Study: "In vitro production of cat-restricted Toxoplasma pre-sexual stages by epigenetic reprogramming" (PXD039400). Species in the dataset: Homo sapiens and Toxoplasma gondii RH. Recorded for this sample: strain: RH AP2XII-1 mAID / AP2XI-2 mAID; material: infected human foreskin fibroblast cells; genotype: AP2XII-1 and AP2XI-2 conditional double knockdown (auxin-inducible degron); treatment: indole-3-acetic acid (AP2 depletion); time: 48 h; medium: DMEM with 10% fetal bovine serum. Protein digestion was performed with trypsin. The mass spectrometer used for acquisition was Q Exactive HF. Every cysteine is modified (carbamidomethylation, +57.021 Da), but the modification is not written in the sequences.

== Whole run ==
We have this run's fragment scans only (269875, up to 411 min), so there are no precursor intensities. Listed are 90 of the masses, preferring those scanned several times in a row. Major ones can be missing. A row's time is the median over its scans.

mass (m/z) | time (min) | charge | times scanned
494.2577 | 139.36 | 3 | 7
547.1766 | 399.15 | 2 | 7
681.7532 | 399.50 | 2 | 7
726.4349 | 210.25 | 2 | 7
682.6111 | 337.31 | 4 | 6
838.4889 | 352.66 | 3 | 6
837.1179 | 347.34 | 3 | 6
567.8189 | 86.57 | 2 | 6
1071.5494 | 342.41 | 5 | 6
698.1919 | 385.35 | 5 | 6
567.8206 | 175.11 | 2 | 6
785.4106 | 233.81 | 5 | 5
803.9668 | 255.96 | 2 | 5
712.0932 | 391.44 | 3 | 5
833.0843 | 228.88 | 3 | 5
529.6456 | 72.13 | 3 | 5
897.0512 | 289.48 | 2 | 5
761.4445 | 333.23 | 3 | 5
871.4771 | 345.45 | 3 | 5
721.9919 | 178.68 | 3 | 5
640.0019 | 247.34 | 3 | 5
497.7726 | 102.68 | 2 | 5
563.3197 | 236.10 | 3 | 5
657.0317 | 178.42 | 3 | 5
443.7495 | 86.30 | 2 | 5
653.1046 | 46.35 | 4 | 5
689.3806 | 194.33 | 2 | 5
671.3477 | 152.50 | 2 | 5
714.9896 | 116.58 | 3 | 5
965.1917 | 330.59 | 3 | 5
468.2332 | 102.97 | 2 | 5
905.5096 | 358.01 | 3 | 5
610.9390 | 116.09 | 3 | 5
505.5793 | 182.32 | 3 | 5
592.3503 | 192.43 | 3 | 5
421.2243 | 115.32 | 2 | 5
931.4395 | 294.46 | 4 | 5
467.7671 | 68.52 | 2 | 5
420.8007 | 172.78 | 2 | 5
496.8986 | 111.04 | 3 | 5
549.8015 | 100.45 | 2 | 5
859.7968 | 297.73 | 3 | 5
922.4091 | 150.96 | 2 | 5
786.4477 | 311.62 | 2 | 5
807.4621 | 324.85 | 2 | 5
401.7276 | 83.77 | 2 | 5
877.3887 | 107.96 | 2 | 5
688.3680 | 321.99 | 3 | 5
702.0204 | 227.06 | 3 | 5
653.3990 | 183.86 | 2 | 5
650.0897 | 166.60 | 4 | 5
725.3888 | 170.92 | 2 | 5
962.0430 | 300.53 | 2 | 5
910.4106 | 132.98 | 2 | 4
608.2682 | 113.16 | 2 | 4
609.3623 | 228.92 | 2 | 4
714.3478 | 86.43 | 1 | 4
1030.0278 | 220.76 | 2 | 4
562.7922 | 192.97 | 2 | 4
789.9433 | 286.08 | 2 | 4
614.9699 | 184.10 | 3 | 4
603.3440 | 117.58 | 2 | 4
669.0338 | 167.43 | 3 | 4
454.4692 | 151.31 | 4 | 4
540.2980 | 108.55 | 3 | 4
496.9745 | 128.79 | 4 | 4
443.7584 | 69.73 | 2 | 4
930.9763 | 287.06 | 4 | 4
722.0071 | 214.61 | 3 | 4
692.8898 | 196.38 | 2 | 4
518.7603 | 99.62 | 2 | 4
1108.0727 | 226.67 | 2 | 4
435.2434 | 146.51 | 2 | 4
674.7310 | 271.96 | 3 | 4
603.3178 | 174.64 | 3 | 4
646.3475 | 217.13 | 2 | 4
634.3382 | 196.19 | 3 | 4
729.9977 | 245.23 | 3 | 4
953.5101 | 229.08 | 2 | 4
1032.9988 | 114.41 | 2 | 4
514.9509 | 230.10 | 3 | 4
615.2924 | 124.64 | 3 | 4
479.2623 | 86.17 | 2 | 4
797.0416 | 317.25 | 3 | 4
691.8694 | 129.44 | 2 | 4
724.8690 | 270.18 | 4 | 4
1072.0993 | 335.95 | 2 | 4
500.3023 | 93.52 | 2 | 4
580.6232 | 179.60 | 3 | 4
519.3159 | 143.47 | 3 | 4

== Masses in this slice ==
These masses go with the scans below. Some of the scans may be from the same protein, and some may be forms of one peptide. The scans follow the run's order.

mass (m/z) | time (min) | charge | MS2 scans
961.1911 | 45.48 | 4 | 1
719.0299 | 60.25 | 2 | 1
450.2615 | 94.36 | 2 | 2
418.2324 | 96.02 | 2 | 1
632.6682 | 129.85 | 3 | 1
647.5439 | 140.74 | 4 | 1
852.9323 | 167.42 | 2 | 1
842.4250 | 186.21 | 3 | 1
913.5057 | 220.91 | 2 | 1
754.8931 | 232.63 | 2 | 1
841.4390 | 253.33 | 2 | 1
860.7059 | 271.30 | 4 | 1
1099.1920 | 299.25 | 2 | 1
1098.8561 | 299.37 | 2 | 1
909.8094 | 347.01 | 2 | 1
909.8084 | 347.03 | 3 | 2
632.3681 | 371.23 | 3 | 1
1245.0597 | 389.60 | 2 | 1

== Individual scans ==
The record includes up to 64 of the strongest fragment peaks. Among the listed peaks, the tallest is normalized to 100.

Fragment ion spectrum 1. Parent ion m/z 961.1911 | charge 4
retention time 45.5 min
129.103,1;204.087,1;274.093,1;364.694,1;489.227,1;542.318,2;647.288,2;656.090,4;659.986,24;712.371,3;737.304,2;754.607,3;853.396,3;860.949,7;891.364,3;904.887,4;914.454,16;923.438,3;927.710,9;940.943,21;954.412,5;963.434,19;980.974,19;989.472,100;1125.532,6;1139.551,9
Assigned peaks:
  364.69 y7(2+)
  542.32 y5
  659.99 y22(3+)
  737.30 b14-H2O(2+)
  940.94 y21(2+)
  980.97 y22-NH3(2+)
  989.47 y22(2+)
  1125.53 y12
ID: VESSEAKEDGEENSASSKPPGAASAATEPAGGDADGRPGR, 60%
From: AP2 domain transcription factor AP2XII-4 (BN1205_004090, B6KH14, Toxoplasma gondii), if the peptide is right

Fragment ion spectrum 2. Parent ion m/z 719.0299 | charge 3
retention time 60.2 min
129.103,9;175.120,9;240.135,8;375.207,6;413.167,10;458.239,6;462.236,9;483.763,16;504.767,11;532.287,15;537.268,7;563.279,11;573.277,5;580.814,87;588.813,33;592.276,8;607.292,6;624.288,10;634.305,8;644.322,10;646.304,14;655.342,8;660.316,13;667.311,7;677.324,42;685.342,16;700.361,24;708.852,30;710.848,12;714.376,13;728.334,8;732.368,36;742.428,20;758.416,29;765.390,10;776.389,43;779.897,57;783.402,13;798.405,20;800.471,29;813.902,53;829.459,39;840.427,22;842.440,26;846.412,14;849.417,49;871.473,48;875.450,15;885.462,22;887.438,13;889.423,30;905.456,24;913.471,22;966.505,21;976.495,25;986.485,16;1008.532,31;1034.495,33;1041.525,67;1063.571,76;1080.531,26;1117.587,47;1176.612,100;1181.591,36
Assigned peaks:
  175.12 y1
  462.24 y4
  563.28 y5
  677.32 y6
  776.39 y7
  779.90 y14(2+)
  875.45 y8
  889.42 b17-NH3(2+)
  976.50 y9
ID: LAPGEEPPKEMTVVNTTEGR, 90%
From: non-specific serine/threonine protein kinase (BN1205_056710, V4YQ01, Toxoplasma gondii)

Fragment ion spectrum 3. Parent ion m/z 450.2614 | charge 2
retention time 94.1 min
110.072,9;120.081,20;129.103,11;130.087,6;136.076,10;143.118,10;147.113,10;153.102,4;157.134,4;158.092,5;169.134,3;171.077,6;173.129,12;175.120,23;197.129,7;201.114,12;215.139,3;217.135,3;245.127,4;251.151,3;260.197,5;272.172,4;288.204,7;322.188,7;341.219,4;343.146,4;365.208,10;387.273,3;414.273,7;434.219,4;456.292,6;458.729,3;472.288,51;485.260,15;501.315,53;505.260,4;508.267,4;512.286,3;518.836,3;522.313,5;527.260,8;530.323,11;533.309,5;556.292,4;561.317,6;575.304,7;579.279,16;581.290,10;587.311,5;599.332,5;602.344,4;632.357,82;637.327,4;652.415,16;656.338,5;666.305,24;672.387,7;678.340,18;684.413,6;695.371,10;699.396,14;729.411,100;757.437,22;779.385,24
Assigned peaks:
  143.12 a2
  153.10 b2-H2O
  158.09 y1-NH3
  175.12 y1
  343.15 int. PMN
  365.21 y6(2+)
  387.27 y3
  501.32 y4
  632.36 y5
  729.41 y6
ID: GLPMNLVR, 99%
From: non-specific serine/threonine protein kinase (BN1205_056710, V4YQ01, Toxoplasma gondii)

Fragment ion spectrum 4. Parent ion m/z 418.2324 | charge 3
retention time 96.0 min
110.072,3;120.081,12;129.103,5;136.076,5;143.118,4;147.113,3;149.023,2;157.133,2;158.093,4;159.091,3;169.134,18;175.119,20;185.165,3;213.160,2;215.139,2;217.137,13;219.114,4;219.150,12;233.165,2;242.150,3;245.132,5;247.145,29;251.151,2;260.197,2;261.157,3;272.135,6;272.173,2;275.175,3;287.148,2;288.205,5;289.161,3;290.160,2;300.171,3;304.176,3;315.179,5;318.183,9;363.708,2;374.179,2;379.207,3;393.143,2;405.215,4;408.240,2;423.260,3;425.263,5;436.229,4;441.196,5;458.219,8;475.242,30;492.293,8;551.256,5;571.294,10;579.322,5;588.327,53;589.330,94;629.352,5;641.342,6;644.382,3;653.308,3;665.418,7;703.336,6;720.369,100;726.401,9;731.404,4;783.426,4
Assigned peaks:
  110.07 imm(H)
  120.08 imm(F)
  158.09 y1-NH3
  175.12 y1
  304.18 y2-H2O
  315.18 y5(2+)
  363.71 y6(2+)
  379.21 y3
  492.29 y4
  629.35 y5
  726.40 y6
ID: DQVLAPHLGFR, 90%
From: Nuf2 family domain-containing protein (BN1205_093520, A0A0F7VB38, Toxoplasma gondii)

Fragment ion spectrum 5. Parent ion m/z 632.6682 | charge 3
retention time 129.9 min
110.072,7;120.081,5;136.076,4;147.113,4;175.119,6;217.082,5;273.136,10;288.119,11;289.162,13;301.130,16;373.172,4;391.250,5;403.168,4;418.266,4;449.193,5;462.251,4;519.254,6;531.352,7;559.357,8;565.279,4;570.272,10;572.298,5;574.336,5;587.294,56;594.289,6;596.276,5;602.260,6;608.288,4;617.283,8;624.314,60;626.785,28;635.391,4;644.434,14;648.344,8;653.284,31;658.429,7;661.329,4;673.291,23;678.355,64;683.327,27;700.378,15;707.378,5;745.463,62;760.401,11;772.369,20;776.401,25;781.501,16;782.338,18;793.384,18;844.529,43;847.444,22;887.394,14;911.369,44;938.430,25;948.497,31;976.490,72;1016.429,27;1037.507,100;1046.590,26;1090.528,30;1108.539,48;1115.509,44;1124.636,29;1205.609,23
Assigned peaks:
  110.07 imm(H)
  136.08 imm(Y)
  147.11 y1
  273.14 a2
  301.13 b2
  373.17 int. TEAA
  391.25 y7(2+)
  418.27 y4
  531.35 y5
  602.26 b5
  626.79 b11(2+)
  644.43 y6
  673.29 b6
  683.33 b12(2+)
  772.37 b7
  781.50 y7
  887.39 b8
  948.50 prec(2+)
  1016.43 b9
  1115.51 b10
  1124.64 y10
ID: HYTEAAVDEVHLLTAVK, 99%
From: non-specific serine/threonine protein kinase (BN1205_056710, V4YQ01, Toxoplasma gondii)
Likely interfering peptide: RAPFDLFENR, 2+, precursor 632.83. Ions: y1 175.12, y2 289.16, y4 565.28, b5 587.29, y5 678.36, b6 700.38, y6 793.38, b7 847.44, b8 976.49, y8 1037.51, b9 1090.53, y9 1108.54

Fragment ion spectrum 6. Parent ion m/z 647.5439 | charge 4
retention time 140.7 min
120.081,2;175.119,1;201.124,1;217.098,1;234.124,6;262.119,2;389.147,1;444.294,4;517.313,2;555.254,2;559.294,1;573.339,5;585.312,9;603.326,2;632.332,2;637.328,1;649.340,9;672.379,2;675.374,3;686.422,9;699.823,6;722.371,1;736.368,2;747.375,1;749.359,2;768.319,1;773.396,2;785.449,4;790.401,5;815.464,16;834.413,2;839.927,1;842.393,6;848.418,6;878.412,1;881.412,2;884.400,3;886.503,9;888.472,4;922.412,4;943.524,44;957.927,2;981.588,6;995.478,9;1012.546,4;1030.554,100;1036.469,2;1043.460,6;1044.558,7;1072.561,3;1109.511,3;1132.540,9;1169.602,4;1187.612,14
Assigned peaks:
  120.08 imm(F)
  175.12 y1
  389.15 b3
  517.31 y4
  632.33 y5
  699.82 y11(2+)
  747.38 y6
  749.36 y12(2+)
  842.39 y13(2+)
  848.42 y7
  922.41 y14(2+)
  957.93 y15(2+)
  995.48 y8
  1043.46 y17(2+)
  1132.54 y9
ID: LCDLGNACWVHEHFTDDIQTR, 99%
From: non-specific serine/threonine protein kinase (BN1205_056710, V4YQ01, Toxoplasma gondii)

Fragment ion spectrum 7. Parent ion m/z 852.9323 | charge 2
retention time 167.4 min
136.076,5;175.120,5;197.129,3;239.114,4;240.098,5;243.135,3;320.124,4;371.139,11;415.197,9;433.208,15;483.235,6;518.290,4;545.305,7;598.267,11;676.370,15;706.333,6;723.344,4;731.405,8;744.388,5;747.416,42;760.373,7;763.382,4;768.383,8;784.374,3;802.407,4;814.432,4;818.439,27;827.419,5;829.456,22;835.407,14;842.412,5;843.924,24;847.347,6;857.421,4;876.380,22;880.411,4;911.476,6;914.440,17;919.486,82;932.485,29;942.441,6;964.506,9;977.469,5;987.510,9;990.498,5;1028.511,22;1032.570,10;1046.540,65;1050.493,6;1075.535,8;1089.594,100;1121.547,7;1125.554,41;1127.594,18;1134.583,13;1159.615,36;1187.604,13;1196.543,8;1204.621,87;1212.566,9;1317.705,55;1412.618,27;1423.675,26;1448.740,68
Assigned peaks:
  175.12 y1
  239.11 b2-H2O
  240.10 b2-NH3
  371.14 b3-NH3
  415.20 y4-NH3
  483.24 b4-H2O
  545.31 y5
  598.27 b5-H2O
  731.41 y7
  818.44 y8
  843.92 prec-H2O(2+)
  919.49 y9
  1032.57 y10
  1089.59 y11
  1187.60 y12-NH3
  1204.62 y12
  1317.71 y13
  1448.74 y14
ID: QQMLDGITSSVLGAER, 99%
From: non-specific serine/threonine protein kinase (BN1205_056710, V4YQ01, Toxoplasma gondii)

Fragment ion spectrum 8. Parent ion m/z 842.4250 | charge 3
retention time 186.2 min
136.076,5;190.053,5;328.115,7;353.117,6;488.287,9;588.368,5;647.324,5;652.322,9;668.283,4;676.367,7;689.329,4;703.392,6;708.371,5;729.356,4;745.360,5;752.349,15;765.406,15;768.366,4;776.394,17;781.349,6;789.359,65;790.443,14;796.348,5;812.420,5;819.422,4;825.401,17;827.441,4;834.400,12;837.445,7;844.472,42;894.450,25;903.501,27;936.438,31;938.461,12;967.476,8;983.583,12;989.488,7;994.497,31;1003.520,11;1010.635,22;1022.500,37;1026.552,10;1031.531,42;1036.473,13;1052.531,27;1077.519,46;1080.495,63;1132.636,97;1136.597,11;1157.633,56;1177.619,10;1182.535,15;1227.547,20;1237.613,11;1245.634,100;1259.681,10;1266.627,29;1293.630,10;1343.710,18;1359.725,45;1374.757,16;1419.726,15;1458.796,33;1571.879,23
Assigned peaks:
  588.37 y5
  652.32 b5
  703.39 y6
  765.41 b6
  790.44 y7
  894.45 b7
  903.50 y8
  1022.50 b8
  1182.54 b9
  1343.71 y12
ID: LLHCQLEQCPDDLLSDSLLQK, 90%
From: AAR2 protein (BN1205_099360, B6K9A4, Toxoplasma gondii)

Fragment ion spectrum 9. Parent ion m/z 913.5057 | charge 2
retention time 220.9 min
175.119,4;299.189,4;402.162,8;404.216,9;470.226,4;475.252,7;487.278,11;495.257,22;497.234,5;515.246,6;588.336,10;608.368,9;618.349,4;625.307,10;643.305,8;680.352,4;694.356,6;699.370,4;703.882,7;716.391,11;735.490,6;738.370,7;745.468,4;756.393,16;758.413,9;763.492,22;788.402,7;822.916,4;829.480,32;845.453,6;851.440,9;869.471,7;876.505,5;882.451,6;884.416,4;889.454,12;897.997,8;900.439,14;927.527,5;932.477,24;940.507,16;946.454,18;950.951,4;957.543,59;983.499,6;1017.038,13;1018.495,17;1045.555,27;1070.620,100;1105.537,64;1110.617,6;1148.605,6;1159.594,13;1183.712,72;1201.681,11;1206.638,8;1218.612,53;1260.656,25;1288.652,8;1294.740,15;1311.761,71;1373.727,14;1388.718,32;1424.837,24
Assigned peaks:
  402.16 b4
  404.22 y4
  475.25 y5
  497.23 b5-H2O
  515.25 b5
  588.34 y6
  643.31 b6
  699.37 y7-NH3
  716.39 y7
  738.37 b7-H2O
  756.39 b7
  829.48 y8
  869.47 b8
  940.51 y9-NH3
  957.54 y9
  1070.62 y10
  1110.62 b10
  1183.71 y11
  1294.74 y12-NH3
  1311.76 y12
  1424.84 y13
ID: SANELQLLQLQLAGAEK, 99%
From: Uncharacterized protein (TGVEG_209680, V4Z6B4, Toxoplasma gondii)

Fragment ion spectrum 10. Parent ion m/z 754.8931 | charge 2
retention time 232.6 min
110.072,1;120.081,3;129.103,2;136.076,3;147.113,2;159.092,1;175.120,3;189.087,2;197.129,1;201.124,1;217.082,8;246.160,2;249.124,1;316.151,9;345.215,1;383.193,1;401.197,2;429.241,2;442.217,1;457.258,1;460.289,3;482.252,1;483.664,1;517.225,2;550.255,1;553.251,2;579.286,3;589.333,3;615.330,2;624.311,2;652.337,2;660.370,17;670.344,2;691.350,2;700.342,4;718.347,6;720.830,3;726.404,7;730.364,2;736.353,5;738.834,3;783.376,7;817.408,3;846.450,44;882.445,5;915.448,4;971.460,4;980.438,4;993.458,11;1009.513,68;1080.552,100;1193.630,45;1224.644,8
Assigned peaks:
  136.08 imm(Y)
  159.09 imm(W)
  175.12 y1
  189.09 a2
  217.08 b2
  246.16 y2
  316.15 b3
  460.29 y4
  589.33 y5
  660.37 y6
  846.45 y7
  1009.51 y8
  1080.55 y9
  1193.63 y10
ID: SEVIAYWAETLAR, 99%
From: AP2 domain transcription factor AP2XII-4 (BN1205_004090, B6KH14, Toxoplasma gondii)

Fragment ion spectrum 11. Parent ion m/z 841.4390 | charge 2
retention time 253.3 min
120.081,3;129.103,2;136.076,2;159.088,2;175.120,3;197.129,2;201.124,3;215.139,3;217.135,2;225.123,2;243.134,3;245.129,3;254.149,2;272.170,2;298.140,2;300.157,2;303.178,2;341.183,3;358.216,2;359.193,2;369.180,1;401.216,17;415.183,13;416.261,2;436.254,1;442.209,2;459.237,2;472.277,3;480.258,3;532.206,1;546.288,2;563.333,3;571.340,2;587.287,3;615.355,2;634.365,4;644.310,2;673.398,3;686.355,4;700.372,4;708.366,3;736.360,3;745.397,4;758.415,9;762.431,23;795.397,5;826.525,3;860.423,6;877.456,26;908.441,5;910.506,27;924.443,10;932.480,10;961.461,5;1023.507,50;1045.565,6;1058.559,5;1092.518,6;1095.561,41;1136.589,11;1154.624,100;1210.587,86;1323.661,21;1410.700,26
Assigned peaks:
  120.08 imm(F)
  175.12 y1
  197.13 int. TL-H2O
  201.12 int. LS
  215.14 int. TL
  254.15 b3-H2O
  300.16 int. LDA
  303.18 y3
  341.18 b4-H2O
  359.19 b4
  416.26 y4
  472.28 b5
  563.33 y5
  634.37 y6
  745.40 y7-NH3
  762.43 y7
  860.42 y8-NH3
  877.46 y8
  1095.56 y10
  1210.59 y11
  1323.66 y12
  1410.70 y13
ID: GTLSLDAFDQAFLAGR, 90%
From: non-specific serine/threonine protein kinase (BN1205_056710, V4YQ01, Toxoplasma gondii)

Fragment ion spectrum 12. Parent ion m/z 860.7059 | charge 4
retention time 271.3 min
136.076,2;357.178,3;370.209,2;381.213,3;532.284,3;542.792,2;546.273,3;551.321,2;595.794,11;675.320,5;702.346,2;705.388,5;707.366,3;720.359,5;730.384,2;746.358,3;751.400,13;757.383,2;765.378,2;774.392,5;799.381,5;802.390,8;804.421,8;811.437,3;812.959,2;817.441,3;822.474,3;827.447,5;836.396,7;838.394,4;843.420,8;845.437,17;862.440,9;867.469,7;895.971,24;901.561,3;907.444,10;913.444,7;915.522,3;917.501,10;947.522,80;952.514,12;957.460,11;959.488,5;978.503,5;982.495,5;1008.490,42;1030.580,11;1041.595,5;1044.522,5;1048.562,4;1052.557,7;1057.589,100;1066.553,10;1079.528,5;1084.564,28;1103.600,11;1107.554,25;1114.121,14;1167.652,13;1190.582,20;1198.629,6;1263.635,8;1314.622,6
Assigned peaks:
  136.08 imm(Y)
  357.18 int. VAEG
  370.21 int. QLQ
  381.21 y3
  542.79 y10(2+)
  551.32 y5
  705.39 y19(3+)
  751.40 y7
  827.45 y15(2+)
  895.97 y16(2+)
  947.52 y9
  952.51 y17(2+)
  1048.56 y19-H2O(2+)
  1057.59 y19(2+)
  1066.55 y10-H2O
  1084.56 y10
  1114.12 y20(2+)
ID: TADGGEQGQLQQLPLLHDDLLLHPVAEGIYAK, 90%
From: non-specific serine/threonine protein kinase (BN1205_056710, V4YQ01, Toxoplasma gondii)

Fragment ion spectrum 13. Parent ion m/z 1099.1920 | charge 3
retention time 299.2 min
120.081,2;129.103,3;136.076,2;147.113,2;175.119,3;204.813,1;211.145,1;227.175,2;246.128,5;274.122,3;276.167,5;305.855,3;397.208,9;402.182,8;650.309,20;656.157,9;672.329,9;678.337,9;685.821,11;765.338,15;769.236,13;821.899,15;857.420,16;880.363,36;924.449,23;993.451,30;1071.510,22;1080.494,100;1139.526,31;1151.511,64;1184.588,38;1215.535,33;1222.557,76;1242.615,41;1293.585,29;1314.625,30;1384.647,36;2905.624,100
Assigned peaks:
  136.08 imm(Y)
  175.12 y1
  227.18 int. LL
  246.13 a2
  274.12 b2
  276.17 y2
  402.18 b3
  650.31 y6
  678.34 int. PGCHLL
  765.34 y7
  821.90 b14(2+)
  857.42 b15(2+)
  880.36 y8
  993.45 y9
  1080.49 y10
  1151.51 y11
  1222.56 y12
  1293.59 y13
ID: CIQPGCHLLYTLADASSLAAASLDDSTGETR via the M+2 peak, 90%
From: AAR2 protein (BN1205_099360, B6K9A4, Toxoplasma gondii)

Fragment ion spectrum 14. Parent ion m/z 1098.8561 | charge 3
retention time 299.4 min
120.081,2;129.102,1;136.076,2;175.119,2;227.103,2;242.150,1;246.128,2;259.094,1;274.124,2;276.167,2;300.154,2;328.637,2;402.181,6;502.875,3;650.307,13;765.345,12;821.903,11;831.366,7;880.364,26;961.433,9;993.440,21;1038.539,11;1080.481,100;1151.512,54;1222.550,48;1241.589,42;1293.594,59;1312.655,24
Assigned peaks:
  136.08 imm(Y)
  175.12 y1
  242.15 int. IQ
  246.13 a2
  274.12 b2
  276.17 y2
  300.15 int. LAD
  402.18 b3
  650.31 y6
  765.35 y7
  821.90 b14(2+)
  880.36 y8
  993.44 y9
  1080.48 y10
  1151.51 y11
  1222.55 y12
  1293.59 y13
ID: CIQPGCHLLYTLADASSLAAASLDDSTGETR via the M+1 peak, 90%
From: AAR2 protein (BN1205_099360, B6K9A4, Toxoplasma gondii)

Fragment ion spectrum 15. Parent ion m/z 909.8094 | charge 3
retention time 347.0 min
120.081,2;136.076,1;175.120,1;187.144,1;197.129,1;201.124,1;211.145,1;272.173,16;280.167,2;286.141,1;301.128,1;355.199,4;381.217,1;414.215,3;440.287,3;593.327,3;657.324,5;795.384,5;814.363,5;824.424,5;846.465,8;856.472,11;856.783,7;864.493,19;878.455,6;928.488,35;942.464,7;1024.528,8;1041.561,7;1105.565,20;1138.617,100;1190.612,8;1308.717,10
Assigned peaks:
  120.08 imm(F)
  136.08 imm(Y)
  175.12 y1
  272.17 y2
  301.13 b2
  414.22 b3
  657.32 int. PM[Oxidation]LAID
  824.42 b7
  864.49 y8-CH4SO
  928.49 y8
  1024.53 b9
  1041.56 y9
  1105.57 b20-H2O(2+)
ID: YHLPAIEAESLSDFLLPM[Oxidation]LAIDPR, 90%
From: non-specific serine/threonine protein kinase (BN1205_056710, V4YQ01, Toxoplasma gondii)

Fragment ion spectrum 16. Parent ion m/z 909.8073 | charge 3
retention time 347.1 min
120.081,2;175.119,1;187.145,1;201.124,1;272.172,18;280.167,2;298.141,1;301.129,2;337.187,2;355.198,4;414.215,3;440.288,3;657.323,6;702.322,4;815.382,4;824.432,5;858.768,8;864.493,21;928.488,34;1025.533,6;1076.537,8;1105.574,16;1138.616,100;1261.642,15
Same precursor as scan 15 and at about the same time. The peaks in common include scan 15's b2, b3, b7, y1, y2 and y8.
Assigned peaks:
  120.08 imm(F)
  175.12 y1
  272.17 y2
  301.13 b2
  414.22 b3
  824.43 b7
  864.49 y8-CH4SO
  928.49 y8
  1105.57 b20-H2O(2+)
ID: YHLPAIEAESLSDFLLPM[Oxidation]LAIDPR, 90%
From: non-specific serine/threonine protein kinase (BN1205_056710, V4YQ01, Toxoplasma gondii)

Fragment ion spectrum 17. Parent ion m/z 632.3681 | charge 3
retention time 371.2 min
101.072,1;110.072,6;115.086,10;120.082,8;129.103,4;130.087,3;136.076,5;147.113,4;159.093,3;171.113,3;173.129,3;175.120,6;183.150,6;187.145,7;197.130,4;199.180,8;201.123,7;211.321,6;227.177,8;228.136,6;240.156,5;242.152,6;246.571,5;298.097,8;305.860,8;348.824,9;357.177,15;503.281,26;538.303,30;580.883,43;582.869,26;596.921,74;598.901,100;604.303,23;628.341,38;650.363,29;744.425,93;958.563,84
Assigned peaks:
  101.07 imm(Q)
  115.09 a2
  129.10 y1-H2O
  130.09 y1-NH3
  147.11 y1
  242.15 b3
  357.18 b4
  503.28 y4
  744.43 y6
  958.56 y8
ID: AAVDPSLGLLTLLQDLQK, 90%
From: AAR2 protein (BN1205_099360, B6K9A4, Toxoplasma gondii)

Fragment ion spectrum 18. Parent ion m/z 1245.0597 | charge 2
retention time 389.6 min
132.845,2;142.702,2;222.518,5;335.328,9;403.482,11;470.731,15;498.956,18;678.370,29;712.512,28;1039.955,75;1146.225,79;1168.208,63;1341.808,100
Assigned peaks:
  678.37 y5
ID: [Gln->pyro-Glu]-QQEATPRASEECQPESRIDM[Oxidation]K, 50%
From: AP2 domain transcription factor AP2XII-4 (BN1205_004090, B6KH14, Toxoplasma gondii), if the peptide is right

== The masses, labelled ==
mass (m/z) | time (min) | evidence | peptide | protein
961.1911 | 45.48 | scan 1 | VESSEAKEDGEENSASSKPPGAASAATEPAGGDADGRPGR (uncertain) | AP2 domain transcription factor AP2XII-4 (B6KH14), if the peptide is right
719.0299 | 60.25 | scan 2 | LAPGEEPPKEMTVVNTTEGR | non-specific serine/threonine protein kinase (V4YQ01)
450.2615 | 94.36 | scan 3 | GLPMNLVR | non-specific serine/threonine protein kinase (V4YQ01)
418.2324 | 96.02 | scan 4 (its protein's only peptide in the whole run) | DQVLAPHLGFR | Nuf2 family domain-containing protein (A0A0F7VB38) (rests on one peptide)
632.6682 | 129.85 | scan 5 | HYTEAAVDEVHLLTAVK | non-specific serine/threonine protein kinase (V4YQ01)
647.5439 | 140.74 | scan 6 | LCDLGNACWVHEHFTDDIQTR | non-specific serine/threonine protein kinase (V4YQ01)
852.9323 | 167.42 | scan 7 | QQMLDGITSSVLGAER | non-specific serine/threonine protein kinase (V4YQ01)
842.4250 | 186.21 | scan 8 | LLHCQLEQCPDDLLSDSLLQK | AAR2 protein (B6K9A4)
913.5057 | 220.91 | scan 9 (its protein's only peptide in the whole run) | SANELQLLQLQLAGAEK | Uncharacterized protein (V4Z6B4) (rests on one peptide)
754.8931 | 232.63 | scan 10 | SEVIAYWAETLAR | AP2 domain transcription factor AP2XII-4 (B6KH14)
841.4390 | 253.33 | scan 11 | GTLSLDAFDQAFLAGR | non-specific serine/threonine protein kinase (V4YQ01)
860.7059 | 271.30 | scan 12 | TADGGEQGQLQQLPLLHDDLLLHPVAEGIYAK | non-specific serine/threonine protein kinase (V4YQ01)
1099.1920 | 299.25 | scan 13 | CIQPGCHLLYTLADASSLAAASLDDSTGETR via the M+2 peak | AAR2 protein (B6K9A4)
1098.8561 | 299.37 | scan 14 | CIQPGCHLLYTLADASSLAAASLDDSTGETR via the M+1 peak | AAR2 protein (B6K9A4)
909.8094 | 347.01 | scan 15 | YHLPAIEAESLSDFLLPM[Oxidation]LAIDPR | non-specific serine/threonine protein kinase (V4YQ01)
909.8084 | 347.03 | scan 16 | YHLPAIEAESLSDFLLPM[Oxidation]LAIDPR | non-specific serine/threonine protein kinase (V4YQ01)
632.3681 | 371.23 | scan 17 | AAVDPSLGLLTLLQDLQK | AAR2 protein (B6K9A4)
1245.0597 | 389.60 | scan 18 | [Gln->pyro-Glu]-QQEATPRASEECQPESRIDM[Oxidation]K (uncertain) | AP2 domain transcription factor AP2XII-4 (B6KH14), if the peptide is right

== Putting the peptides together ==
- Scans 2, 3, 5, 6, 7, 11, 12, 15 and 16: 8 peptides of non-specific serine/threonine protein kinase (BN1205_056710, V4YQ01, Toxoplasma gondii). These scans cover residues 355-371, 462-469, 742-773, 811-830, 852-872, 974-997, 1360-1375 and 1455-1470 of its 1762 residues.
- Scans 8, 13, 14 and 17: 3 peptides of AAR2 protein (BN1205_099360, B6K9A4, Toxoplasma gondii). These scans cover residues 106-136, 379-396 and 512-532 of its 653 residues.